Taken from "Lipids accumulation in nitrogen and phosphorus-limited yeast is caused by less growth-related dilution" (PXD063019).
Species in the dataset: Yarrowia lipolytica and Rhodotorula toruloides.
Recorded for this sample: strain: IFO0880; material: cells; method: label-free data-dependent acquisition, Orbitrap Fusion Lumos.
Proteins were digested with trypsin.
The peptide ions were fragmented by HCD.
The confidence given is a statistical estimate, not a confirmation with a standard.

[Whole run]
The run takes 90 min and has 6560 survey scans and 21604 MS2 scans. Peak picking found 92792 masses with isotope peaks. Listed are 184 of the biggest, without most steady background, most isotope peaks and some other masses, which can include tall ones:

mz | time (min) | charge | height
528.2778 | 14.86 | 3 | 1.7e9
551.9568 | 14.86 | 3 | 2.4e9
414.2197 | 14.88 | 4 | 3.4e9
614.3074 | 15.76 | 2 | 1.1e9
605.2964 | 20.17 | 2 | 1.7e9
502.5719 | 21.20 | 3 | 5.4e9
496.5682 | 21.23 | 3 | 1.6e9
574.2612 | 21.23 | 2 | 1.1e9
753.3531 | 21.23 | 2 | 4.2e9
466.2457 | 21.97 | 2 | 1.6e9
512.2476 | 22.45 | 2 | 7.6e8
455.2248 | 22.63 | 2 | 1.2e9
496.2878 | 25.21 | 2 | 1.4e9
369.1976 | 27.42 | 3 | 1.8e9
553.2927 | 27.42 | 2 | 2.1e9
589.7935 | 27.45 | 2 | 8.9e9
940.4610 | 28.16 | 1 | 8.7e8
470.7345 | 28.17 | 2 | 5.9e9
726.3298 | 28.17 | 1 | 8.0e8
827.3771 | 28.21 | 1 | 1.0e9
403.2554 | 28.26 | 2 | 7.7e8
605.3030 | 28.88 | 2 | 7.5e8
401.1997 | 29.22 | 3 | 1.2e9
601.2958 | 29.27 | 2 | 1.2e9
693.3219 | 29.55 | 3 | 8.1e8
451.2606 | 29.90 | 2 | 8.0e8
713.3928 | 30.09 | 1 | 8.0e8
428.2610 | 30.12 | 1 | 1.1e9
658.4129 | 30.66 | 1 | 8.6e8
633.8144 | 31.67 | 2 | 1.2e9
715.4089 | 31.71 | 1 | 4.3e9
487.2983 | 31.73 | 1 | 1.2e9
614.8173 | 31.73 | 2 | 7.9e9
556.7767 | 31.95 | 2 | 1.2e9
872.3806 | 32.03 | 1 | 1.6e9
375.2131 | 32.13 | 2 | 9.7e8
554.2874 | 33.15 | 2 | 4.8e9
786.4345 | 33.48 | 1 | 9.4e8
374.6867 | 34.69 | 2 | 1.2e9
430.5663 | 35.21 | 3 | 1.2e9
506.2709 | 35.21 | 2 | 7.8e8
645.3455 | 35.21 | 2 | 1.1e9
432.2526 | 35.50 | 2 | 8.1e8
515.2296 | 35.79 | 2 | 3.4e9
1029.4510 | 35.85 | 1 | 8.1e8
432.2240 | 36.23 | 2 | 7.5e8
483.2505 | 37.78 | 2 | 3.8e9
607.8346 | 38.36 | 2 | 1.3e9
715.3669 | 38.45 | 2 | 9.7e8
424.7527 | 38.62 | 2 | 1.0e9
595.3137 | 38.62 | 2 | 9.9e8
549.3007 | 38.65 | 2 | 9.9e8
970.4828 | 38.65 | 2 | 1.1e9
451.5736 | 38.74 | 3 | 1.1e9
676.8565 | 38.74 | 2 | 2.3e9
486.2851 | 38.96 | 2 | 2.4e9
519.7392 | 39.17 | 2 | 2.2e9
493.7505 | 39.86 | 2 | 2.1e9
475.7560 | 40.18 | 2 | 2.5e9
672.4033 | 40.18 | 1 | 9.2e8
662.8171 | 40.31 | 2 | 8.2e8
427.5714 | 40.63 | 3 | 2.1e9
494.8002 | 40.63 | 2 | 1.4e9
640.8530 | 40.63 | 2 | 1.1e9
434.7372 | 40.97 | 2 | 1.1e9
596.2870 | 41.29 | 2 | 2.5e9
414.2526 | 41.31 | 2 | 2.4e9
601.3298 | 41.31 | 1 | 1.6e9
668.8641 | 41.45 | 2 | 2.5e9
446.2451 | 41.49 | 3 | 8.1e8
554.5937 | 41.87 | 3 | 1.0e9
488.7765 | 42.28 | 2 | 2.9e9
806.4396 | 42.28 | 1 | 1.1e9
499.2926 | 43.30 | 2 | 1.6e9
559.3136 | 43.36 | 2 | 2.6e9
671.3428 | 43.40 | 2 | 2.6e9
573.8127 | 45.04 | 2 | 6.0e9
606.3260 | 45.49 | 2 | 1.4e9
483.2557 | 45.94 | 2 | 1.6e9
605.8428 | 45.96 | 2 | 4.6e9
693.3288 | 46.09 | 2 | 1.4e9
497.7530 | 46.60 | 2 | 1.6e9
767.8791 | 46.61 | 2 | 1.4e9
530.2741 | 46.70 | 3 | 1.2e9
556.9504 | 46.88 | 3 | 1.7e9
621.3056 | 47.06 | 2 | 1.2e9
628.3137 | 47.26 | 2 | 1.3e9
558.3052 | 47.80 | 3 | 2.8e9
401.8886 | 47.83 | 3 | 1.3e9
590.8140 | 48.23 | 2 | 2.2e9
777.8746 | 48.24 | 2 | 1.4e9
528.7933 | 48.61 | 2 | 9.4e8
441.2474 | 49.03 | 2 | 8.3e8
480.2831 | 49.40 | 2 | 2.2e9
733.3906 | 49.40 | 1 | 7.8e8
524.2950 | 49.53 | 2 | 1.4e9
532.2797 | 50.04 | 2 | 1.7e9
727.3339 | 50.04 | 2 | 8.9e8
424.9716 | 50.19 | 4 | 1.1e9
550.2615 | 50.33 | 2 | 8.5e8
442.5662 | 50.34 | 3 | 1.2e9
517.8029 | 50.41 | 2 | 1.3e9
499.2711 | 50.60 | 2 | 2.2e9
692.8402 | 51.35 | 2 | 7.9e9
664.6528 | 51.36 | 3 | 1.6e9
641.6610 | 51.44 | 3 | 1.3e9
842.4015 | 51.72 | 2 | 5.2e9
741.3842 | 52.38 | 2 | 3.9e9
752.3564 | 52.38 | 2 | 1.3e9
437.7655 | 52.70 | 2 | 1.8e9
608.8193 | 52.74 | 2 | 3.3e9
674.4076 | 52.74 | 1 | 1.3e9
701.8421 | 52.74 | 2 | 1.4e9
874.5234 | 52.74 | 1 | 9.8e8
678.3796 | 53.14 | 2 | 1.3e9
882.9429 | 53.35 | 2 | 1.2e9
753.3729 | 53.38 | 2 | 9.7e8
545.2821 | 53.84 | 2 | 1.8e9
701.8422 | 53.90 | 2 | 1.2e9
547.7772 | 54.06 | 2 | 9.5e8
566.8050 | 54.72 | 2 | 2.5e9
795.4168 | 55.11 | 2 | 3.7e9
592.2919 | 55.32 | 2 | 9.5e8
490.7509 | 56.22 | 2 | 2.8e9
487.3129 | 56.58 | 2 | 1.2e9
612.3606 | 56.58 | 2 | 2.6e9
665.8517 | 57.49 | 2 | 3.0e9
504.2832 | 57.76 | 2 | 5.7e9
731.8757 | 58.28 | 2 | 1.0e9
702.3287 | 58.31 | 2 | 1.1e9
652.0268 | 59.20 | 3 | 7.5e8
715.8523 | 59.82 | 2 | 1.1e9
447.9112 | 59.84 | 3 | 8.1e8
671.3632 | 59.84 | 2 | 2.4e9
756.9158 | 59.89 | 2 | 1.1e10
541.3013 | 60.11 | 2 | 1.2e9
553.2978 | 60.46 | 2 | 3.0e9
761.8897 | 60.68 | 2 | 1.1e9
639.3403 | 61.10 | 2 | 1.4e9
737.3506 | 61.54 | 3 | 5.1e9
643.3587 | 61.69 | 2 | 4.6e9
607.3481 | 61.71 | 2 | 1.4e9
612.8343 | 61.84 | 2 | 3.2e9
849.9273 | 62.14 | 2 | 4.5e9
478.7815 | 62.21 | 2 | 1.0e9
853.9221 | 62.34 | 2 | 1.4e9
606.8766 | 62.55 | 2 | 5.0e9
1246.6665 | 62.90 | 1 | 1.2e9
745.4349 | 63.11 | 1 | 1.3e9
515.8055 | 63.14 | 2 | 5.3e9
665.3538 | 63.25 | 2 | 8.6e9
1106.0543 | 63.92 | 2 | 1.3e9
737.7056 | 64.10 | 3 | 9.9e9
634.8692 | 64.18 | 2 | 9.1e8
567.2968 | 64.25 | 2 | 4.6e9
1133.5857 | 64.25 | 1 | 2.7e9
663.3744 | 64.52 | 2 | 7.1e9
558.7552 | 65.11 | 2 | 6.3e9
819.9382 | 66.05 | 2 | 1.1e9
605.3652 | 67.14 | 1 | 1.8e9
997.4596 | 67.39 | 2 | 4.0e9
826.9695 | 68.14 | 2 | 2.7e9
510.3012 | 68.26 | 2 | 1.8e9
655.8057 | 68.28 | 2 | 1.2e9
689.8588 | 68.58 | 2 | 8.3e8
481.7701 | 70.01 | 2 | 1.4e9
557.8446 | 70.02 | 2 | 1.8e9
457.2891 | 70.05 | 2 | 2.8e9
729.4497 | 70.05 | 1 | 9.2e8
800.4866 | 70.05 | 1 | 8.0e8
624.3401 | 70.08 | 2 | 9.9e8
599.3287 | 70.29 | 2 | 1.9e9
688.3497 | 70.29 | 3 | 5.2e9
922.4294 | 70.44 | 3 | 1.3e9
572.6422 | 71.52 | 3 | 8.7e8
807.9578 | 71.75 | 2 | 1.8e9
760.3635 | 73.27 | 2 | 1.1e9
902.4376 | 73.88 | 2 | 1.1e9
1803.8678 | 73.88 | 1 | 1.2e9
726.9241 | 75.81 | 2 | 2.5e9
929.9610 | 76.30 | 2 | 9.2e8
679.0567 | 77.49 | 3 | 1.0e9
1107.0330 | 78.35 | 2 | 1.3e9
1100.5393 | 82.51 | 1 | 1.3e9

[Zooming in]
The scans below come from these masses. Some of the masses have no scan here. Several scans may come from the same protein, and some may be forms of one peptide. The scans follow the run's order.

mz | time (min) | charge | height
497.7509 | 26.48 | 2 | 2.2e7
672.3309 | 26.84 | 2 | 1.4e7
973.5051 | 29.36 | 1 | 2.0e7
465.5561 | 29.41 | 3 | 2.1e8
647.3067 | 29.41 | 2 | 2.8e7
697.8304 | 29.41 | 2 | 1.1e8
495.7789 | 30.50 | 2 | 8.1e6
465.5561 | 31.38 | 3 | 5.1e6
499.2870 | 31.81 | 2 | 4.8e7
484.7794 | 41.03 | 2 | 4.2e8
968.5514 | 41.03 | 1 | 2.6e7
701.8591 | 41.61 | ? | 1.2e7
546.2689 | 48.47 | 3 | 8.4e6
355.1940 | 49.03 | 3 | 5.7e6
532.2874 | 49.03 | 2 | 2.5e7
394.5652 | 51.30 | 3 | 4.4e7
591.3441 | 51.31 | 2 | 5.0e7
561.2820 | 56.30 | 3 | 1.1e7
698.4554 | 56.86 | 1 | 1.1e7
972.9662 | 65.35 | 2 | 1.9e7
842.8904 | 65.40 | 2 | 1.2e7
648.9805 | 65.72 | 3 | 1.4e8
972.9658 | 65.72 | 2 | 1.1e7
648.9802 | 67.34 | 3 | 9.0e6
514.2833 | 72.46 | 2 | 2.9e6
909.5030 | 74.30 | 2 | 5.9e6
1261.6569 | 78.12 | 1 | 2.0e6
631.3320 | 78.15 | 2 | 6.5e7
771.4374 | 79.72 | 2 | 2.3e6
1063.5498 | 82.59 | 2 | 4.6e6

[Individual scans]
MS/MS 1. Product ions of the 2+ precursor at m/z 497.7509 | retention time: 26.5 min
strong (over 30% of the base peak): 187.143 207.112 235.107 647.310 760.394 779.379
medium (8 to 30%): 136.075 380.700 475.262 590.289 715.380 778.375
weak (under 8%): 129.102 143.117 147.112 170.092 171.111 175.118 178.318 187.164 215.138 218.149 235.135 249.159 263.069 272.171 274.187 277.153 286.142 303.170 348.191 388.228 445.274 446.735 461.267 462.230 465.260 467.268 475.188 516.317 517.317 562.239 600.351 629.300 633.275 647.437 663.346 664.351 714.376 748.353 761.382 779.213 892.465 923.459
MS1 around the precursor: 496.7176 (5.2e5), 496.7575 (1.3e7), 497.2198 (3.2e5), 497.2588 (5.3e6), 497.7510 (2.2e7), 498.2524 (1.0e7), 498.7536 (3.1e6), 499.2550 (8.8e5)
Best candidate: AYIGDSNVR [high, 99%]
Protein: Amine oxidase (AAT19DRAFT_13959, A0A2T0AA97)
Identified fragments:
647.310	y(6)
760.394	y(7)
207.112	a(2)
235.107	b(2)
136.075	immonium Y
475.262	y(4)
590.289	y(5)
380.700	y(7)^2
249.159	internal YI-CO
348.191	b(3)
175.118	y(1)
277.153	internal YI
923.459	y(8)
629.300	y(6)-H2O
143.117	internal IG-CO
462.230	y(8)^2
286.142	internal IGD
171.111	internal IG
274.187	y(2)
388.228	y(3)
Another precursor seems to contribute: TIDM[+15.9949]ANIAK (2+), giving y(1) 147.112, b(2) 215.138, y(2) 218.149, y(4) 445.274, y(5) 516.317, y(6) 663.346, y(7) 778.375

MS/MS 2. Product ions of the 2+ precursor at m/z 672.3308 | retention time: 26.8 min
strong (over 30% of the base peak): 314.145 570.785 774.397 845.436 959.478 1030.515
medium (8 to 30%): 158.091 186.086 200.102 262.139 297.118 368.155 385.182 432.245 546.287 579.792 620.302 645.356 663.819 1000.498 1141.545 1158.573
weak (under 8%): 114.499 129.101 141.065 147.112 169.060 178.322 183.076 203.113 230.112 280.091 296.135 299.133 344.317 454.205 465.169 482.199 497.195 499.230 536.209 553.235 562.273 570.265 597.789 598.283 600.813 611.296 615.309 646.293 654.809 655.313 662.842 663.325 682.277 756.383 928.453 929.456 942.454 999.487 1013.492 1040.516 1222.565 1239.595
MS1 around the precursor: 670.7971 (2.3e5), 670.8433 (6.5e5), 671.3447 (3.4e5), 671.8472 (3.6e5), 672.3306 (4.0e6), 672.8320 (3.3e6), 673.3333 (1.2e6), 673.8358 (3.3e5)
Best candidate: NAQANAEVNGLDK [high, 99%]
Protein: FGENESH: predicted gene_11.181 protein (FGENESH: predicted gene_11.181, A0A0K3CJI0)
Identified fragments:
1030.515	y(10)
959.478	y(9)
314.145	b(3)
845.436	y(8)
570.785	y(11)-H2O^2
774.397	y(7)
645.356	y(6)
1158.573	y(11)
546.287	y(5)
158.091	a(2)
186.086	b(2)
297.118	b(3)-NH3
385.182	b(4)
579.792	y(11)^2
1141.545	y(11)-NH3
200.102	internal AQ
262.139	y(2)
432.245	y(4)
663.819	precursor-NH3^2
368.155	b(4)-NH3
942.454	y(9)-NH3
663.325	precursor-H2O^2
482.199	b(5)-NH3
553.235	b(6)-NH3
1013.492	y(10)-NH3
615.309	y(12)^2
147.112	y(1)
296.135	b(3)-H2O
756.383	y(7)-H2O
682.277	b(7)-NH3
129.101	y(1)-H2O
570.265	b(6)
499.230	b(5)
169.060	b(2)-NH3

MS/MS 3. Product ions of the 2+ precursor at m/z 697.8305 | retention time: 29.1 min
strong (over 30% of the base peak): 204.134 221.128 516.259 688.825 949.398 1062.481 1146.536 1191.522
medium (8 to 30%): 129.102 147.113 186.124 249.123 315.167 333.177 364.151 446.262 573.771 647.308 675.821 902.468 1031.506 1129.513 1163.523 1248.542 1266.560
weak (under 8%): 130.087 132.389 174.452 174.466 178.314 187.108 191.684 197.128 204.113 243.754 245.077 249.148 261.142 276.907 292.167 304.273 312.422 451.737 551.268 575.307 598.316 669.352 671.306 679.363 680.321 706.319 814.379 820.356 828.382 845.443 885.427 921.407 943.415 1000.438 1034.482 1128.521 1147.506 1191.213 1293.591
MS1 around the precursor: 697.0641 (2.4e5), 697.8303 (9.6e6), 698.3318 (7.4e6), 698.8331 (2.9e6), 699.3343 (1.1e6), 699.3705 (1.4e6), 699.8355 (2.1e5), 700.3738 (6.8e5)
Best candidate: TFDEGRNELEGK [high, 99%]
Protein: Protein disulfide-isomerase (FGENESH: predicted gene_13.52, A0A0K3CT26)
Identified fragments:
1191.522	b(10)
204.134	y(2)
516.259	y(9)^2
221.128	a(2)
1146.536	y(10)
1062.481	b(9)
949.398	b(8)
688.825	precursor-H2O^2
1248.542	b(11)
647.308	y(11)^2
573.771	y(10)^2
315.167	y(3)-H2O
333.177	y(3)
129.102	y(1)-H2O
147.113	y(1)
902.468	y(8)
249.123	b(2)
186.124	y(2)-H2O
446.262	y(4)
1031.506	y(9)
1163.523	a(10)
364.151	b(3)
1129.513	y(10)-NH3
1128.521	y(10)-H2O
921.407	a(8)
130.087	y(1)-NH3
451.737	y(8)^2
1034.482	a(9)
706.319	b(6)
820.356	b(7)
187.108	y(2)-NH3
575.307	y(5)
1293.591	y(11)
845.443	y(7)
245.077	internal DE

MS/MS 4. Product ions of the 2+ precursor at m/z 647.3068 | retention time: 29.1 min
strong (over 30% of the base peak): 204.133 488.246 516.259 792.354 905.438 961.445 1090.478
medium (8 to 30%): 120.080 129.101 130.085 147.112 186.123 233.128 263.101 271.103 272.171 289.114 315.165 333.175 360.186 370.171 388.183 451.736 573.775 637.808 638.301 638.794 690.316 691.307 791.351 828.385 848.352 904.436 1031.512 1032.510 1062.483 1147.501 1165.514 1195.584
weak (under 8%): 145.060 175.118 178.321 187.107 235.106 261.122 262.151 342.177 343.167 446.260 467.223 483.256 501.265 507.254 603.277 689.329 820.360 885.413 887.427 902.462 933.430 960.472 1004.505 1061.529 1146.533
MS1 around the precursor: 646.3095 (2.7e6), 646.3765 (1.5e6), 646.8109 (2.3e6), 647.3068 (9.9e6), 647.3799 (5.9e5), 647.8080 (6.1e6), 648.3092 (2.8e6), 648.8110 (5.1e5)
Relative to scan 3, the neutral mass is about 101.05 Da lighter. Shared peaks include scan 3's y(3), y(4), y(8), y(8)^2, y(9), y(9)^2, y(10) and y(10)^2. Moved by the same mass: scan 3's b(3) to 263.101 (b(2) here), b(8) to 848.352 (b(7) here), b(9) to 961.445 (b(8) here), b(10) to 1090.478 (b(9) here), b(11) to 1147.501 (b(10) here).
Best candidate: FDEGRNELEGK [high, 99%]
Protein: Protein disulfide-isomerase (FGENESH: predicted gene_13.52, A0A0K3CT26)
Identified fragments:
516.259	y(9)^2
1090.478	b(9)
204.133	y(2)
961.445	b(8)
848.352	b(7)
638.301	precursor-H2O^2
1147.501	b(10)
1032.510	y(9)+i
129.101	y(1)-H2O
1031.512	y(9)
315.165	y(3)-H2O
638.794	precursor-NH3^2
1062.483	a(9)
333.175	y(3)
147.112	y(1)
120.080	immonium F
186.123	y(2)-H2O
573.775	y(10)^2
451.736	y(8)^2
263.101	b(2)
130.085	y(1)-NH3
446.260	y(4)
902.462	y(8)
507.254	y(9)-H2O^2
1146.533	y(10)
235.106	a(2)
820.360	a(7)
187.107	y(2)-NH3

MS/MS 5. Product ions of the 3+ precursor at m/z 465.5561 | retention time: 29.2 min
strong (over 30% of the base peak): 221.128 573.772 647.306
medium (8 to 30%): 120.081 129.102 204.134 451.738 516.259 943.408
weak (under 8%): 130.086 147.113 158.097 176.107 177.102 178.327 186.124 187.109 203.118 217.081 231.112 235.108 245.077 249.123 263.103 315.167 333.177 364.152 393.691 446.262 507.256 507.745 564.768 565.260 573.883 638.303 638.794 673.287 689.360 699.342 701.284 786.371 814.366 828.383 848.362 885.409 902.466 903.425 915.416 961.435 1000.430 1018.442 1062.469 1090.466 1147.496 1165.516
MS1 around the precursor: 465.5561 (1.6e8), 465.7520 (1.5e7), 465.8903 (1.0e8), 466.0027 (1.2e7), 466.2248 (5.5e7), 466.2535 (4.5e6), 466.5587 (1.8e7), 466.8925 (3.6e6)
Same neutral mass as scan 3, in a different charge state and at about the same time. Recurring here: scan 3's y(2), y(3), y(4), y(8), y(8)^2, y(9)^2, y(10)^2 and y(11)^2.
Best candidate: TFDEGRNELEGK [high, 99%]
Protein: Protein disulfide-isomerase (FGENESH: predicted gene_13.52, A0A0K3CT26)
Identified fragments:
573.772	y(10)^2
221.128	a(2)
647.306	y(11)^2
516.259	y(9)^2
204.134	y(2)
120.081	immonium F
451.738	y(8)^2
129.102	y(1)-H2O
249.123	b(2)
564.768	y(10)-H2O^2
315.167	y(3)-H2O
333.177	y(3)
130.086	y(1)-NH3
147.113	y(1)
186.124	y(2)-H2O
446.262	y(4)
507.256	y(9)-H2O^2
902.466	y(8)
565.260	y(10)-NH3^2
263.103	internal FD
245.077	internal DE
217.081	internal DE-CO
638.303	y(11)-H2O^2
638.794	y(11)-NH3^2
235.108	internal FD-CO
231.112	b(2)-H2O
364.152	b(3)
187.109	y(2)-NH3
507.745	y(9)-NH3^2

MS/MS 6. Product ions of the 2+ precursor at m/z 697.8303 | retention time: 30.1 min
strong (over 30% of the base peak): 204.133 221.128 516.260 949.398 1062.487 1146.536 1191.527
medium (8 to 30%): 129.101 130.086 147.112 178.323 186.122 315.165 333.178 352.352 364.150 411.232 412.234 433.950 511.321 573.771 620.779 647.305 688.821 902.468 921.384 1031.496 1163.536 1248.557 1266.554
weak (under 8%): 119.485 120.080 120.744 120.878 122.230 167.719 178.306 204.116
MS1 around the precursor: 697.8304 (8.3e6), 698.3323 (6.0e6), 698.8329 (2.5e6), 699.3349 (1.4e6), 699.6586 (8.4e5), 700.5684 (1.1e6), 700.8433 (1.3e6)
The same precursor as scan 3. The peaks in common include scan 3's y(2), y(3), y(8), y(9), y(9)^2, y(10), y(10)^2 and y(11)^2.
Best candidate: TFDEGRNELEGK [high, 99%]
Protein: Protein disulfide-isomerase (FGENESH: predicted gene_13.52, A0A0K3CT26)
Identified fragments:
1191.527	b(10)
204.133	y(2)
221.128	a(2)
1146.536	y(10)
1062.487	b(9)
516.260	y(9)^2
949.398	b(8)
688.821	precursor-H2O^2
1248.557	b(11)
902.468	y(8)
129.101	y(1)-H2O
647.305	y(11)^2
315.165	y(3)-H2O
147.112	y(1)
364.150	b(3)
573.771	y(10)^2
1031.496	y(9)
186.122	y(2)-H2O
333.178	y(3)
130.086	y(1)-NH3
1163.536	a(10)
120.080	immonium F

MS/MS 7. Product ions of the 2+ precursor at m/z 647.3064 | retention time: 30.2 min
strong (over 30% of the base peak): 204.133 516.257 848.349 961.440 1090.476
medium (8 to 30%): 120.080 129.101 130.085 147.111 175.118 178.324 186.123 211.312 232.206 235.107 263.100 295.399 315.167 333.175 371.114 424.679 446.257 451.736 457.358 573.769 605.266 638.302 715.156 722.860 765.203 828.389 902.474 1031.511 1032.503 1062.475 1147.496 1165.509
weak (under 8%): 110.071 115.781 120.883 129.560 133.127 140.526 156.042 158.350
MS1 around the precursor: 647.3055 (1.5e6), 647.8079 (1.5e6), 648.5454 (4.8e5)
Same precursor as scan 4. Shared peaks include that scan's y(2), y(3), y(4), y(8), y(8)^2, y(9), y(9)^2 and y(10)^2.
Best candidate: FDEGRNELEGK [high, 99%]
Protein: Protein disulfide-isomerase (FGENESH: predicted gene_13.52, A0A0K3CT26)
Identified fragments:
516.257	y(9)^2
1090.476	b(9)
204.133	y(2)
961.440	b(8)
848.349	b(7)
129.101	y(1)-H2O
1147.496	b(10)
638.302	precursor-H2O^2
147.111	y(1)
333.175	y(3)
120.080	immonium F
451.736	y(8)^2
573.769	y(10)^2
902.474	y(8)
1031.511	y(9)
186.123	y(2)-H2O
315.167	y(3)-H2O
424.679	b(7)^2
446.257	y(4)
1062.475	a(9)
130.085	y(1)-NH3
605.266	b(5)
235.107	a(2)
263.100	b(2)

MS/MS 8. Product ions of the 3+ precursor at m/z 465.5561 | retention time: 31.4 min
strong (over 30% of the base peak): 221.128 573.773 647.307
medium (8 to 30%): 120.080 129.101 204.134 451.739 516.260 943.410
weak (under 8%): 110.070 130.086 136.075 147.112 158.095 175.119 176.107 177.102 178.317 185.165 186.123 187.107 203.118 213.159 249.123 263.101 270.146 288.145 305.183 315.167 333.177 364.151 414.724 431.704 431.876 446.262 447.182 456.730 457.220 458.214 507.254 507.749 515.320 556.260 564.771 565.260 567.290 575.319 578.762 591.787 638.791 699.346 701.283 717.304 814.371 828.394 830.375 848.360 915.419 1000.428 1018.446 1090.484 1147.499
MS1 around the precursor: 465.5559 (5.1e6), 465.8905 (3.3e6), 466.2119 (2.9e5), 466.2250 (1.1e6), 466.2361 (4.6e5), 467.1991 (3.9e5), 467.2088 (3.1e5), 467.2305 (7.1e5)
The same precursor as scan 5, but 2 min later. The peaks in common include that scan's y(1), y(2), y(3), y(4), y(8)^2, y(9)^2, y(10)^2 and y(11)^2.
Best candidate: TFDEGRNELEGK [high, 99%]
Protein: Protein disulfide-isomerase (FGENESH: predicted gene_13.52, A0A0K3CT26)
Identified fragments:
573.773	y(10)^2
221.128	a(2)
647.307	y(11)^2
516.260	y(9)^2
204.134	y(2)
120.080	immonium F
451.739	y(8)^2
129.101	y(1)-H2O
147.112	y(1)
249.123	b(2)
564.771	y(10)-H2O^2
565.260	y(10)-NH3^2
186.123	y(2)-H2O
130.086	y(1)-NH3
315.167	y(3)-H2O
333.177	y(3)
431.876	y(11)^3
507.254	y(9)-H2O^2
446.262	y(4)
263.101	internal FD
187.107	y(2)-NH3
364.151	b(3)
638.791	y(11)-NH3^2
507.749	y(9)-NH3^2

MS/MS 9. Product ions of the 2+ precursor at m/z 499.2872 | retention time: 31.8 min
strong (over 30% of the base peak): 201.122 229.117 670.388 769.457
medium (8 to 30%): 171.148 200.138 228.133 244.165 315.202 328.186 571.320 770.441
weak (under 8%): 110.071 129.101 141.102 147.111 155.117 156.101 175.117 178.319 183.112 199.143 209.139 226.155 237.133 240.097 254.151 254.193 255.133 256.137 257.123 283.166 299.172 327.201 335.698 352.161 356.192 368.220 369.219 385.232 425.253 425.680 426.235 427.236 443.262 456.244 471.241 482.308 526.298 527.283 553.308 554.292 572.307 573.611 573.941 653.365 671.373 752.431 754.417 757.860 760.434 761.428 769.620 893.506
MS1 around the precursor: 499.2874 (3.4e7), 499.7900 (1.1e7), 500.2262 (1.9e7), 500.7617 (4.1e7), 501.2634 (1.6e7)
Best candidate: N[+0.9840]IVVQQAPK [high, 98%]
Protein: FGENESH: predicted gene_11.181 protein (FGENESH: predicted gene_11.181, A0A0K3CJI0)
Identified fragments:
201.122	a(2)
769.457	y(7)
670.388	y(6)
229.117	b(2)
571.320	y(5)
244.165	y(2)
328.186	b(3)
200.138	internal VQ-CO
228.133	internal VQ
171.148	internal VV-CO
315.202	y(3)
554.292	y(5)-NH3
385.232	y(7)^2
443.262	y(4)
199.143	internal VV
752.431	y(7)-NH3
327.201	internal VVQ
426.235	y(4)-NH3
335.698	y(6)^2
147.111	y(1)
356.192	internal VQQ
226.155	y(2)-H2O
425.253	y(4)-H2O
653.365	y(6)-NH3
129.101	y(1)-H2O
257.123	internal QQ

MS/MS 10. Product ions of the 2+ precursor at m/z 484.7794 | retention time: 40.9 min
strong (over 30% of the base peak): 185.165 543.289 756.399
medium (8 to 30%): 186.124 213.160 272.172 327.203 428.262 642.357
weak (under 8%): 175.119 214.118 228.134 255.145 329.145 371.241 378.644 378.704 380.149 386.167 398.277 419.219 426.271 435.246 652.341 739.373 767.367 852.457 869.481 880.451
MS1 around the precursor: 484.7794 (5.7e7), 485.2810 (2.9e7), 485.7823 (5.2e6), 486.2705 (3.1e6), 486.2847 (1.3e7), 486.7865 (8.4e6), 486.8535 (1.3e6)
Best candidate: VINVDGVPR [high, 99%]
Protein: Large ribosomal subunit protein bL21m (FGENESH: predicted gene_16.161, A0A0K3CNU6)
Identified fragments:
756.399	y(7)
185.165	a(2)
543.289	y(5)
428.262	y(4)
642.357	y(6)
213.160	b(2)
327.203	b(3)
186.124	internal NV-CO
272.172	y(2)
739.373	y(7)-NH3
869.481	y(8)
255.145	y(2)-NH3
228.134	internal IN
214.118	internal NV
398.277	a(4)
852.457	y(8)-NH3
435.246	y(8)^2
175.119	y(1)
329.145	internal NVD
426.271	b(4)
371.241	y(3)
386.167	internal NVDG
378.704	y(7)^2

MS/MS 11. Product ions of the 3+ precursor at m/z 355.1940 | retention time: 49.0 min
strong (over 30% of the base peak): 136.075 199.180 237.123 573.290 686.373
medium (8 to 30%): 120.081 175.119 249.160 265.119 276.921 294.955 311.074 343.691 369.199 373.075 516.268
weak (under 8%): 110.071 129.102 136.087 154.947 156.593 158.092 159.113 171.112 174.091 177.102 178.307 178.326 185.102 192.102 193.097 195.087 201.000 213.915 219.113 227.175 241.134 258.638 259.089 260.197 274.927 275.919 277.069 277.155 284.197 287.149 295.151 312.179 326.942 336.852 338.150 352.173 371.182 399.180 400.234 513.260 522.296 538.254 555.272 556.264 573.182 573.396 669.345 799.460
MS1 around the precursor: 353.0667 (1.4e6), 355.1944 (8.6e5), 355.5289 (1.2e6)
Best candidate: TYLIGFGHR [high, 99%]
Protein: BY PROTMAP: gi|472580496|gb|EMS18292.1| metallo-beta-lactamase domain containing protein [Rhodosporidium toruloides NP11] gi|647402276|emb|CDR48558.1| RHTO0S18e02762g1_1 [Rhodosporidium toruloides] (FGENESH: predicted gene_4.25, A0A0K3CBY7)
Identified fragments:
573.290	y(5)
237.123	a(2)
136.075	immonium Y
199.180	internal LI-CO
686.373	y(6)
369.199	y(3)
249.160	internal YL-CO
120.081	immonium F
175.119	y(1)
516.268	y(4)
265.119	b(2)
343.691	y(6)^2
556.264	y(5)-NH3
277.155	internal YL
287.149	y(5)^2
110.071	immonium H
227.175	internal LI
258.638	y(4)^2
312.179	y(2)
195.087	internal GH
352.173	y(3)-NH3
156.593	y(2)^2
158.092	y(1)-NH3
799.460	y(7)
171.112	internal IG
284.197	internal LIG
295.151	y(2)-NH3
669.345	y(6)-NH3
400.234	y(7)^2
185.102	y(3)^2
399.180	internal GFGH

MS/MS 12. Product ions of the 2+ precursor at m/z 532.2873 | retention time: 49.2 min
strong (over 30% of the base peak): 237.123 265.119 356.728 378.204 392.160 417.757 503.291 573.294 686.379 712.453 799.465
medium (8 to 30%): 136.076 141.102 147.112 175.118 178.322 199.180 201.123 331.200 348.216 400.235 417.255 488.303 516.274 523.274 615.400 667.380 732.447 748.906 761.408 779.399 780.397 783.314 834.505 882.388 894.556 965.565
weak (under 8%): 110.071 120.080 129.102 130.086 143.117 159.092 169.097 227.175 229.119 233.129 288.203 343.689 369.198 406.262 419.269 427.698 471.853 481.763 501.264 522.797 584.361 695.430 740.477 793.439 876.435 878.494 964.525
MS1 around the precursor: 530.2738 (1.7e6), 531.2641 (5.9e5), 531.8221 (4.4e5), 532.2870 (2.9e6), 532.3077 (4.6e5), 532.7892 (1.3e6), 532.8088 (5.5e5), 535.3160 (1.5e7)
The same neutral mass as scan 11, at another charge and at about the same time. Recurring here: that scan's y(1), y(3), y(4), y(5), y(6), y(6)^2, y(7) and y(7)^2.
Best candidate: TYLIGFGHR [high, 99%]
Protein: BY PROTMAP: gi|472580496|gb|EMS18292.1| metallo-beta-lactamase domain containing protein [Rhodosporidium toruloides NP11] gi|647402276|emb|CDR48558.1| RHTO0S18e02762g1_1 [Rhodosporidium toruloides] (FGENESH: predicted gene_4.25, A0A0K3CBY7)
Identified fragments:
573.294	y(5)
799.465	y(7)
237.123	a(2)
686.379	y(6)
265.119	b(2)
378.204	b(3)
523.274	precursor-H2O^2
175.118	y(1)
400.235	y(7)^2
199.180	internal LI-CO
516.274	y(4)
136.076	immonium Y
120.080	immonium F
227.175	internal LI
369.198	y(3)
343.689	y(6)^2
110.071	immonium H
481.763	y(8)^2

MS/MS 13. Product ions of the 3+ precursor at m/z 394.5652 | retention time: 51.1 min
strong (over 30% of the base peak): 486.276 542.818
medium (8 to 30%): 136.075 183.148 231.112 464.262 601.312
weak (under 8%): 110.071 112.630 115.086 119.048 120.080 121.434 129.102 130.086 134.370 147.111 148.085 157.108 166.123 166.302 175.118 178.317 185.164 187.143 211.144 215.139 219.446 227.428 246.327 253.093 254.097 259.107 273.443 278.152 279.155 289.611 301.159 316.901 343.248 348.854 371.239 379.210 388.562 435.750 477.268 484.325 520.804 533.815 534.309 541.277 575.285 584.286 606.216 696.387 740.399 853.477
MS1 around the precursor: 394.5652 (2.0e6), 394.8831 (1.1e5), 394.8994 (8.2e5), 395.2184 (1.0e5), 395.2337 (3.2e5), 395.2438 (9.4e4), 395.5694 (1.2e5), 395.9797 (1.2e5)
Best candidate: PITLRPPMTR [high, 99%]
Protein: Large ribosomal subunit protein bL21m (FGENESH: predicted gene_16.161, A0A0K3CNU6)
Identified fragments:
486.276	y(8)^2
542.818	y(9)^2
183.148	a(2)
601.312	y(5)
175.118	y(1)
435.750	y(7)^2
187.143	internal IT-CO
533.815	y(9)-H2O^2
371.239	internal TLR
584.286	y(5)-NH3
388.562	precursor-H2O^3
211.144	b(2)
215.139	internal IT
477.268	y(8)-H2O^2
301.159	y(5)^2
484.325	internal ITLR
853.477	y(7)-NH3
379.210	y(6)^2
534.309	y(9)-NH3^2
157.108	y(1)-H2O

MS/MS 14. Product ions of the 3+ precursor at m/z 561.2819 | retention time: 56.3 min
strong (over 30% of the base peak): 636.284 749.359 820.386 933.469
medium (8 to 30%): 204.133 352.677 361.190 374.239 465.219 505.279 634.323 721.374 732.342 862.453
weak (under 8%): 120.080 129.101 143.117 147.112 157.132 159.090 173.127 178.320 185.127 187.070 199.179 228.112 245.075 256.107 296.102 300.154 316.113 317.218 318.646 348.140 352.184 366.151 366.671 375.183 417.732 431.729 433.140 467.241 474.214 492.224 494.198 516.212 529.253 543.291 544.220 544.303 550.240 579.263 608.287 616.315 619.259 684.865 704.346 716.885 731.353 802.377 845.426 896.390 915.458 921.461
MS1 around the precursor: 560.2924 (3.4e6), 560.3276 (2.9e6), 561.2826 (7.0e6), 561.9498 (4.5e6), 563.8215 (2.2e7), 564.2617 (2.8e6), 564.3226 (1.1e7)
Best candidate: NNHVNGILADEMGLGK [high, 99%]
Protein: BY PROTMAP: gi|472585019|gb|EMS22585.1| ATP-dependent helicase STH1/SNF2 [Rhodosporidium toruloides NP11] gi|647403338|emb|CDR49466.1| RHTO0S27e00276g1_1 [Rhodosporidium toruloides] (FGENESH: predicted gene_6.23, A0A0K3CFD9)
Identified fragments:
820.386	y(8)
933.469	y(9)
636.284	b(6)
634.323	y(6)
374.239	y(4)
862.453	b(8)
732.342	b(7)-NH3
505.279	y(5)
204.133	y(2)
465.219	b(4)
619.259	b(6)-NH3
157.132	internal LA-CO
366.151	b(3)
185.127	internal LA
317.218	y(3)
579.263	b(5)
731.353	b(7)-H2O
375.183	b(7)^2
129.101	y(1)-H2O
616.315	y(6)-H2O
802.377	y(8)-H2O
318.646	b(6)^2
187.070	internal AD
147.112	y(1)
245.075	internal DE
300.154	internal LAD
316.113	internal ADE
608.287	a(6)
845.426	b(8)-NH3
348.140	b(3)-H2O
433.140	internal DEMG
431.729	b(8)^2
543.291	y(11)-H2O^2
915.458	y(9)-H2O
366.671	b(7)-NH3^2

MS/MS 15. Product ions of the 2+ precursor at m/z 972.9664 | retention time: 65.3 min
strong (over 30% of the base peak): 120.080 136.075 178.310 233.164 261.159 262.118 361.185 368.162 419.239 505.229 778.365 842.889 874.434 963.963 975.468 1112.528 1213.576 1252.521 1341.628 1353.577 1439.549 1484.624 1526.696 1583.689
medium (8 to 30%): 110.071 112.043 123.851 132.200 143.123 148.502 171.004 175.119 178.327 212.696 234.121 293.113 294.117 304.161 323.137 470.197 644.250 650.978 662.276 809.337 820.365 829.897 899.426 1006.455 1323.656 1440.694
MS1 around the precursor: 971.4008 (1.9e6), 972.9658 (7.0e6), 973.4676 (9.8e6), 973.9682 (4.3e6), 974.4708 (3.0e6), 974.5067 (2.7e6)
Best candidate: FLEDVQTHTQC[+125.0477]VPFR [high, 99%]
Protein: FGENESH: predicted gene_11.181 protein (FGENESH: predicted gene_11.181, A0A0K3CJI0)
Identified fragments:
963.963	precursor-H2O^2
1112.528	y(8)
1213.576	y(9)
419.239	y(3)
1341.628	y(10)
975.468	y(7)
120.080	immonium F
842.889	y(13)^2
261.159	b(2)
505.229	b(4)
874.434	y(6)
1526.696	b(12)
778.365	y(12)^2
233.164	a(2)
175.119	y(1)
899.426	y(14)^2
1440.694	y(11)
110.071	immonium H

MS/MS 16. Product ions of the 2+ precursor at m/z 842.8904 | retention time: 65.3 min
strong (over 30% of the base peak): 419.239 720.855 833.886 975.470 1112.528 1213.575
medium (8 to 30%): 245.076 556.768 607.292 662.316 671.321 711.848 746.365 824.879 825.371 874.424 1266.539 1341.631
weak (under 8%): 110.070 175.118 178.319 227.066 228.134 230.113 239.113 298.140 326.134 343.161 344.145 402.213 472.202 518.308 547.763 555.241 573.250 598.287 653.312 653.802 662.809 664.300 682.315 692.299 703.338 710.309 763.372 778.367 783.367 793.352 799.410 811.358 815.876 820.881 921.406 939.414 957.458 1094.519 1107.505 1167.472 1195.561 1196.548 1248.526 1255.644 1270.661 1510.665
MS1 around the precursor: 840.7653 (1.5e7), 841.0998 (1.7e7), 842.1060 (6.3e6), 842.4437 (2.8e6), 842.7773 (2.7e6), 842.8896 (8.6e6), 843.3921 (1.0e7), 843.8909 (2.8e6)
Against scan 15, the neutral mass is about 260.15 Da lighter. Recurring here: scan 15's y(1), y(3), y(6), y(7), y(8), y(9), y(10) and y(12)^2. Shifted by that mass: that scan's b(4) to 245.076 (b(2) here), b(12) to 1266.539 (b(10) here).
Best candidate: EDVQTHTQC[+125.0477]VPFR [high, 99%]
Protein: FGENESH: predicted gene_11.181 protein (FGENESH: predicted gene_11.181, A0A0K3CJI0)
Identified fragments:
833.886	precursor-H2O^2
975.470	y(7)
1112.528	y(8)
1213.575	y(9)
720.855	y(11)^2
419.239	y(3)
874.424	y(6)
1266.539	b(10)
245.076	b(2)
607.292	y(9)^2
556.768	y(8)^2
746.365	y(5)
1341.631	y(10)
671.321	y(10)^2
662.316	y(10)-H2O^2
711.848	y(11)-H2O^2
175.118	y(1)
662.809	y(10)-NH3^2
402.213	y(3)-NH3
598.287	y(9)-H2O^2
710.309	b(6)
811.358	b(7)
778.367	y(12)^2
547.763	y(8)-H2O^2
344.145	b(3)
573.250	b(5)
1167.472	b(9)
326.134	b(3)-H2O
518.308	y(4)
239.113	internal TH
110.070	immonium H
692.299	b(6)-H2O
682.315	a(6)
228.134	internal VQ
1248.526	b(10)-H2O
227.066	b(2)-H2O
555.241	b(5)-H2O
472.202	b(4)
343.161	internal DVQ
939.414	b(8)
1195.561	y(9)-H2O
921.406	b(8)-H2O
793.352	b(7)-H2O
957.458	y(7)-H2O
1094.519	y(8)-H2O
230.113	internal QT
1510.665	b(12)
1196.548	y(9)-NH3

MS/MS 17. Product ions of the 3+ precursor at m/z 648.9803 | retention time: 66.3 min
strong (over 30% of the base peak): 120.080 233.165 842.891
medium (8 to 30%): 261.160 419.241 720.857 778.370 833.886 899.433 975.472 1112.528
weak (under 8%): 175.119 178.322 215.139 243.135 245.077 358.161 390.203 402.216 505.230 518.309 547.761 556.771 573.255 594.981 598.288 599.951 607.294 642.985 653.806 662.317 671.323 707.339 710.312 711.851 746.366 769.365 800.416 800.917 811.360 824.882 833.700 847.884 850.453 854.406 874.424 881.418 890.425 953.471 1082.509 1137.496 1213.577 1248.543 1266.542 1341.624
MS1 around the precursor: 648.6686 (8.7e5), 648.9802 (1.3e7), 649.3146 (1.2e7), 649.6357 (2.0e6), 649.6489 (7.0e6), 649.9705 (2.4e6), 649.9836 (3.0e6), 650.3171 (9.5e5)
The same neutral mass as scan 15, at another charge. Recurring here: that scan's y(3), y(6), y(7), y(8), y(9), y(12)^2, y(13)^2 and y(14)^2.
Best candidate: FLEDVQTHTQC[+125.0477]VPFR [high, 99%]
Protein: FGENESH: predicted gene_11.181 protein (FGENESH: predicted gene_11.181, A0A0K3CJI0)
Identified fragments:
842.891	y(13)^2
233.165	a(2)
120.080	immonium F
833.886	y(13)-H2O^2
778.370	y(12)^2
899.433	y(14)^2
261.160	b(2)
720.857	y(11)^2
975.472	y(7)
419.241	y(3)
1112.528	y(8)
1213.577	y(9)
671.323	y(10)^2
607.294	y(9)^2
662.317	y(10)-H2O^2
874.424	y(6)
746.366	y(5)
556.771	y(8)^2
769.365	y(12)-H2O^2
711.851	y(11)-H2O^2
890.425	y(14)-H2O^2
215.139	internal LE-CO
175.119	y(1)
598.288	y(9)-H2O^2
402.216	y(3)-NH3
245.077	internal ED
505.230	b(4)
390.203	b(3)
518.309	y(4)
358.161	internal LED
243.135	internal LE
547.761	y(8)-H2O^2

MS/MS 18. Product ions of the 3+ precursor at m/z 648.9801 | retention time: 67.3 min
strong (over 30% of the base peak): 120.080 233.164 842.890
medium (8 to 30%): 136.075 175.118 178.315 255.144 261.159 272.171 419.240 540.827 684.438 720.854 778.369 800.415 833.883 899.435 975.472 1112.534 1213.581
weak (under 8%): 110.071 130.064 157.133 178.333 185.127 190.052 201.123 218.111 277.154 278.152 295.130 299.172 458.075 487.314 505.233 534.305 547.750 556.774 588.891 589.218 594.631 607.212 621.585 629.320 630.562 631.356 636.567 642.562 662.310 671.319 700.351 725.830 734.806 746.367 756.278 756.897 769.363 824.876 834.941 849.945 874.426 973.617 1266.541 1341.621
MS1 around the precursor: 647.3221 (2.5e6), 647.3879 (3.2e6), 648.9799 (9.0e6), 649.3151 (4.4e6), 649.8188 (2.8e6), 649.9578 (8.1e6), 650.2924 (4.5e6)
Same neutral mass as scan 15, in a different charge state, but 2 min later. The peaks in common include scan 15's y(6), y(7), y(8), y(9), y(10), y(12)^2, y(13)^2 and y(14)^2.
Best candidate: FLEDVQTHTQC[+125.0477]VPFR [fairly high, 90%]; FLEDVQTHTQC[+125.0477]VFPR [very low, 5%]
These differ by one swap of neighbours.
Protein: FGENESH: predicted gene_11.181 protein (FGENESH: predicted gene_11.181, A0A0K3CJI0)
Identified fragments, taking the likeliest candidate:
842.890	y(13)^2
233.164	a(2)
120.080	immonium F
778.369	y(12)^2
833.883	y(13)-H2O^2
899.435	y(14)^2
261.159	b(2)
975.472	y(7)
720.854	y(11)^2
419.240	y(3)
1112.534	y(8)
175.118	y(1)
1213.581	y(9)
671.319	y(10)^2
662.310	y(10)-H2O^2
874.426	y(6)
556.774	y(8)^2
746.367	y(5)
769.363	y(12)-H2O^2
1341.621	y(10)
505.233	b(4)
110.071	immonium H

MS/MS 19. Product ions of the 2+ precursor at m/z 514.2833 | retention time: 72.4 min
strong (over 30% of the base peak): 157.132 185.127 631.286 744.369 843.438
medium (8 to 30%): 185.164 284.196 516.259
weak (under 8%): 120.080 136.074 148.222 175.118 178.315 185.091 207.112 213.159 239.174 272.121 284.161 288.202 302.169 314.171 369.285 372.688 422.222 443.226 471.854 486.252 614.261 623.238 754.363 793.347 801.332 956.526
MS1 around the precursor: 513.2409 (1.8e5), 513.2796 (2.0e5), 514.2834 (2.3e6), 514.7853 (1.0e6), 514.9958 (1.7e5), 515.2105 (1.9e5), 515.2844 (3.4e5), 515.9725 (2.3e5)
Best candidate: ALVIDC[+125.0477]LR [high, 99%]
Protein: BY PROTMAP: gi|472580496|gb|EMS18292.1| metallo-beta-lactamase domain containing protein [Rhodosporidium toruloides NP11] gi|647402276|emb|CDR48558.1| RHTO0S18e02762g1_1 [Rhodosporidium toruloides] (FGENESH: predicted gene_4.25, A0A0K3CBY7)
Identified fragments:
843.438	y(6)
744.369	y(5)
631.286	y(4)
157.132	a(2)
185.127	b(2)
284.196	b(3)
185.164	internal LV-CO
516.259	y(3)
213.159	internal LV
422.222	y(6)^2
175.118	y(1)
956.526	y(7)
372.688	y(5)^2
614.261	y(4)-NH3
288.202	y(2)

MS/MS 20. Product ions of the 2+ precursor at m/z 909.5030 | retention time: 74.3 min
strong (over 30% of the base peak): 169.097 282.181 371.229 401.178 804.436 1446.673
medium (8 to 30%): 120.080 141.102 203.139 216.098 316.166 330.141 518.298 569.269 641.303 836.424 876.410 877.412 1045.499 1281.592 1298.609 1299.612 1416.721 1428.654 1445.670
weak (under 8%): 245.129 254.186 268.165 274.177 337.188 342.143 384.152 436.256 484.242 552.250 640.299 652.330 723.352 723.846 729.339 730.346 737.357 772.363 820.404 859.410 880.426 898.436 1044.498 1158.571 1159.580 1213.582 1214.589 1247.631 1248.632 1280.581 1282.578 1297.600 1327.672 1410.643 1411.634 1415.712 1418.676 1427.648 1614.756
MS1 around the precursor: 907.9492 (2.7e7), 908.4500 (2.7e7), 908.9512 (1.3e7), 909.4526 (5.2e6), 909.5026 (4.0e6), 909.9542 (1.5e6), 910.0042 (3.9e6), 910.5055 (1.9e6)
Best candidate: no reliable match
Part of the spectrum fits: SQNAPAPAVTDSSAFPALA (2+), giving y(2) 203.139, b(2) 216.098, y(3) 274.177, b(3) 330.141, y(4) 371.229, b(4) 401.178, y(5) 518.298, b(6) 569.269, b(8) 737.357, b(9) 836.424, b(14) 1297.600

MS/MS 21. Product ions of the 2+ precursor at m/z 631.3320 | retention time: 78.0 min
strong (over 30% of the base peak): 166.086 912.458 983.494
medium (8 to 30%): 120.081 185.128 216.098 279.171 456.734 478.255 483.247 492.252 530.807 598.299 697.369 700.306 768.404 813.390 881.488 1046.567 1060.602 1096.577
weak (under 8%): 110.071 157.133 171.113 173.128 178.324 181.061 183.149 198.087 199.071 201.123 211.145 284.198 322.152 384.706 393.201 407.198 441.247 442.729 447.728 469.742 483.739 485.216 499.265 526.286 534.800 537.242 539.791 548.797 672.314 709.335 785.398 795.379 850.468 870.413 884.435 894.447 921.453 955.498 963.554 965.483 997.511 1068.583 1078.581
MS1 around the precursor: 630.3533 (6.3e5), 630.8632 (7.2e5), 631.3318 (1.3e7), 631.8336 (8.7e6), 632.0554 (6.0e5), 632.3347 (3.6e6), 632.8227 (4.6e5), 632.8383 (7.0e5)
Best candidate: SQPSHYIVALF [high, 99%]
Protein: Large ribosomal subunit protein bL21m (FGENESH: predicted gene_16.161, A0A0K3CNU6)
Identified fragments:
983.494	b(9)
912.458	b(8)
166.086	y(1)
279.171	y(2)
813.390	b(7)
1096.577	b(10)
216.098	b(2)
492.252	b(9)^2
120.081	immonium F
1046.567	y(9)
456.734	b(8)^2
697.369	internal PSHYIV
700.306	b(6)
483.247	b(9)-H2O^2
185.128	internal AL
598.299	internal PSHYI
157.133	internal AL-CO
965.483	b(9)-H2O
407.198	b(7)^2
955.498	a(9)
785.398	a(7)
485.216	internal PSHY
894.447	b(8)-H2O
171.113	internal VA
447.728	b(8)-H2O^2
284.198	internal IVA
537.242	b(5)
1068.583	a(10)
672.314	a(6)
795.379	b(7)-H2O
322.152	internal PSH
548.797	b(10)^2
198.087	b(2)-H2O
199.071	b(2)-NH3
539.791	b(10)-H2O^2
483.739	b(9)-NH3^2
110.071	immonium H

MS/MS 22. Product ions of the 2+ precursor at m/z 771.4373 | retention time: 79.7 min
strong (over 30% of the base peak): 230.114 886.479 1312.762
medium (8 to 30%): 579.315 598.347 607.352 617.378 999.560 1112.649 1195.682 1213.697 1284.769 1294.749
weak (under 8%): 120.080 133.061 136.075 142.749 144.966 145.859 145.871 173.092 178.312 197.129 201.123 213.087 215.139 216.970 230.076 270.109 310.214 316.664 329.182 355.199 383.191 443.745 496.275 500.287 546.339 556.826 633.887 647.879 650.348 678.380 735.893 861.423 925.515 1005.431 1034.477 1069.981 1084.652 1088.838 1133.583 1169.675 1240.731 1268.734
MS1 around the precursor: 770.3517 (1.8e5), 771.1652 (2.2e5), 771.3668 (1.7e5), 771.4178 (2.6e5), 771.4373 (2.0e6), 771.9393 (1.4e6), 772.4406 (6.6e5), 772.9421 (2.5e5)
Best candidate: RYILAPGDILTVPN [high, 99%]
Protein: Large ribosomal subunit protein bL21m (FGENESH: predicted gene_16.161, A0A0K3CNU6)
Identified fragments:
230.114	y(2)
1312.762	b(12)
886.479	b(8)
1284.769	a(12)
1195.682	b(11)-H2O
617.378	b(5)
598.347	b(11)-H2O^2
999.560	b(9)
1213.697	b(11)
607.352	b(11)^2
1112.649	b(10)
1294.749	b(12)-H2O
500.287	b(9)^2
213.087	y(2)-NH3
647.879	b(12)-H2O^2
546.339	b(4)
197.129	internal VP
443.745	b(8)^2
329.182	y(3)
270.109	internal PGD
556.826	b(10)^2
133.061	y(1)
1084.652	a(10)
201.123	internal TV
136.075	immonium Y
496.275	internal PGDIL
383.191	internal PGDI
215.139	internal LT

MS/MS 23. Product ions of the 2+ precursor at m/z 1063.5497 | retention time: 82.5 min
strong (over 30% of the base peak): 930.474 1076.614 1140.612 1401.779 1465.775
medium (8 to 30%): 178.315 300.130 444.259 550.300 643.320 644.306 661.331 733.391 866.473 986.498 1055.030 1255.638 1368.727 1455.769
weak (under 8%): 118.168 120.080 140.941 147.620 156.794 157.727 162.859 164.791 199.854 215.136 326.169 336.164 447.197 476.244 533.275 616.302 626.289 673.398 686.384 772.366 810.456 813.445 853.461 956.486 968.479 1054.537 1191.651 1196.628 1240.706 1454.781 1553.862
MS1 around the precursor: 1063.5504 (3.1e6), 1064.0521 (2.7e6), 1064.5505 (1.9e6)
Best candidate: LTFNGQPLDPLPM[+15.9949]LERPTA [high, 99%]
Protein: BY PROTMAP: gi|472585019|gb|EMS22585.1| ATP-dependent helicase STH1/SNF2 [Rhodosporidium toruloides NP11] gi|647403338|emb|CDR49466.1| RHTO0S27e00276g1_1 [Rhodosporidium toruloides] (FGENESH: predicted gene_6.23, A0A0K3CFD9)
Identified fragments:
1465.775	y(13)
1140.612	y(10)
930.474	y(8)
1076.614	y(10)-CH4SO
1401.779	y(13)-CH4SO
1255.638	y(11)
661.331	b(6)
644.306	b(6)-NH3
643.320	b(6)-H2O
733.391	y(13)^2
866.473	y(8)-CH4SO
986.498	b(9)
300.130	internal NGQ
444.259	y(4)
1055.030	precursor-NH3^2
1368.727	y(12)
1196.628	b(11)
326.169	internal PLD
120.080	immonium F
853.461	b(8)-H2O
1054.537	precursor-H2O^2
968.479	b(9)-H2O
686.384	y(6)
533.275	b(5)
956.486	y(17)^2
447.197	internal FNGQ
215.136	b(2)

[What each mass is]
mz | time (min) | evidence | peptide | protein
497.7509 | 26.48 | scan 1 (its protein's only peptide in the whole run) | AYIGDSNVR | Amine oxidase (A0A2T0AA97) (rests on one peptide)
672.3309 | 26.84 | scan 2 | NAQANAEVNGLDK | FGENESH: predicted gene_11.181 protein (A0A0K3CJI0)
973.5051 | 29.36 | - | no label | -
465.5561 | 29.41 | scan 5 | TFDEGRNELEGK | Protein disulfide-isomerase (A0A0K3CT26)
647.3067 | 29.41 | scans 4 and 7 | FDEGRNELEGK | Protein disulfide-isomerase (A0A0K3CT26)
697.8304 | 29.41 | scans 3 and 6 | TFDEGRNELEGK | Protein disulfide-isomerase (A0A0K3CT26)
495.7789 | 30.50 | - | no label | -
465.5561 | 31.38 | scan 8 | TFDEGRNELEGK | Protein disulfide-isomerase (A0A0K3CT26)
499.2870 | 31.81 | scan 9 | N[+0.9840]IVVQQAPK | FGENESH: predicted gene_11.181 protein (A0A0K3CJI0)
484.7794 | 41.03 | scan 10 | VINVDGVPR | Large ribosomal subunit protein bL21m (A0A0K3CNU6)
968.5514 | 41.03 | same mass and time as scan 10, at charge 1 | VINVDGVPR | Large ribosomal subunit protein bL21m (A0A0K3CNU6)
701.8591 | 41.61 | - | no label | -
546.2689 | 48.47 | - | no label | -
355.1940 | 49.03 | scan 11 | TYLIGFGHR | BY PROTMAP: gi|472580496|gb|EMS18292.1| metallo-beta-lactamase domain containing protein [Rhodosporidium toruloides NP11] gi|647402276|emb|CDR48558.1| RHTO0S18e02762g1_1 [Rhodosporidium toruloides] (A0A0K3CBY7)
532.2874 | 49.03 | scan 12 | TYLIGFGHR | BY PROTMAP: gi|472580496|gb|EMS18292.1| metallo-beta-lactamase domain containing protein [Rhodosporidium toruloides NP11] gi|647402276|emb|CDR48558.1| RHTO0S18e02762g1_1 [Rhodosporidium toruloides] (A0A0K3CBY7)
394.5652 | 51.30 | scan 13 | PITLRPPMTR | Large ribosomal subunit protein bL21m (A0A0K3CNU6)
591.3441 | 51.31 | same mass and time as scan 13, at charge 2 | PITLRPPMTR | Large ribosomal subunit protein bL21m (A0A0K3CNU6)
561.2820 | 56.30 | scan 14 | NNHVNGILADEMGLGK | BY PROTMAP: gi|472585019|gb|EMS22585.1| ATP-dependent helicase STH1/SNF2 [Rhodosporidium toruloides NP11] gi|647403338|emb|CDR49466.1| RHTO0S27e00276g1_1 [Rhodosporidium toruloides] (A0A0K3CFD9)
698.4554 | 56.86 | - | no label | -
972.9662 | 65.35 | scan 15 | FLEDVQTHTQC[+125.0477]VPFR | FGENESH: predicted gene_11.181 protein (A0A0K3CJI0)
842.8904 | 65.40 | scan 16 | EDVQTHTQC[+125.0477]VPFR | FGENESH: predicted gene_11.181 protein (A0A0K3CJI0)
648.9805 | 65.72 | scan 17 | FLEDVQTHTQC[+125.0477]VPFR | FGENESH: predicted gene_11.181 protein (A0A0K3CJI0)
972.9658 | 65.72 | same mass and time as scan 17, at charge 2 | FLEDVQTHTQC[+125.0477]VPFR | FGENESH: predicted gene_11.181 protein (A0A0K3CJI0)
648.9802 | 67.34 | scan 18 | FLEDVQTHTQC[+125.0477]VPFR | FGENESH: predicted gene_11.181 protein (A0A0K3CJI0)
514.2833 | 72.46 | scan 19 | ALVIDC[+125.0477]LR | BY PROTMAP: gi|472580496|gb|EMS18292.1| metallo-beta-lactamase domain containing protein [Rhodosporidium toruloides NP11] gi|647402276|emb|CDR48558.1| RHTO0S18e02762g1_1 [Rhodosporidium toruloides] (A0A0K3CBY7)
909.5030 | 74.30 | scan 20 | no label | -
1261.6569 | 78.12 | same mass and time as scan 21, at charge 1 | SQPSHYIVALF | Large ribosomal subunit protein bL21m (A0A0K3CNU6)
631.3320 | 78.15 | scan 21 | SQPSHYIVALF | Large ribosomal subunit protein bL21m (A0A0K3CNU6)
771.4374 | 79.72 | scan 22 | RYILAPGDILTVPN | Large ribosomal subunit protein bL21m (A0A0K3CNU6)
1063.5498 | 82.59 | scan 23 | LTFNGQPLDPLPM[+15.9949]LERPTA | BY PROTMAP: gi|472585019|gb|EMS22585.1| ATP-dependent helicase STH1/SNF2 [Rhodosporidium toruloides NP11] gi|647403338|emb|CDR49466.1| RHTO0S27e00276g1_1 [Rhodosporidium toruloides] (A0A0K3CFD9)

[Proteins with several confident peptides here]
- Scans 2, 9, 15, 16, 17 and 18: 4 peptides of FGENESH: predicted gene_11.181 protein (FGENESH: predicted gene_11.181, A0A0K3CJI0). These scans cover residues 80-94, 130-142 and 149-157 of its 217 residues.
- Scans 3, 4, 5, 6, 7 and 8: 2 peptides of Protein disulfide-isomerase (FGENESH: predicted gene_13.52, A0A0K3CT26). These scans cover residues 251-262 of its 795 residues.
- Scans 10, 13, 21 and 22: 4 peptides of Large ribosomal subunit protein bL21m (FGENESH: predicted gene_16.161, A0A0K3CNU6). These scans cover residues 120-130, 134-147 and 199-217 of its 283 residues.
- Scans 11, 12 and 19: 2 peptides of BY PROTMAP: gi|472580496|gb|EMS18292.1| metallo-beta-lactamase domain containing protein [Rhodosporidium toruloides NP11] gi|647402276|emb|CDR48558.1| RHTO0S18e02762g1_1 [Rhodosporidium toruloides] (FGENESH: predicted gene_4.25, A0A0K3CBY7). These scans cover residues 259-266 and 291-299 of its 396 residues.
- Scans 14 and 23: 2 peptides of BY PROTMAP: gi|472585019|gb|EMS22585.1| ATP-dependent helicase STH1/SNF2 [Rhodosporidium toruloides NP11] gi|647403338|emb|CDR49466.1| RHTO0S27e00276g1_1 [Rhodosporidium toruloides] (FGENESH: predicted gene_6.23, A0A0K3CFD9). These scans cover residues 537-552 and 1311-1329 of its 1329 residues.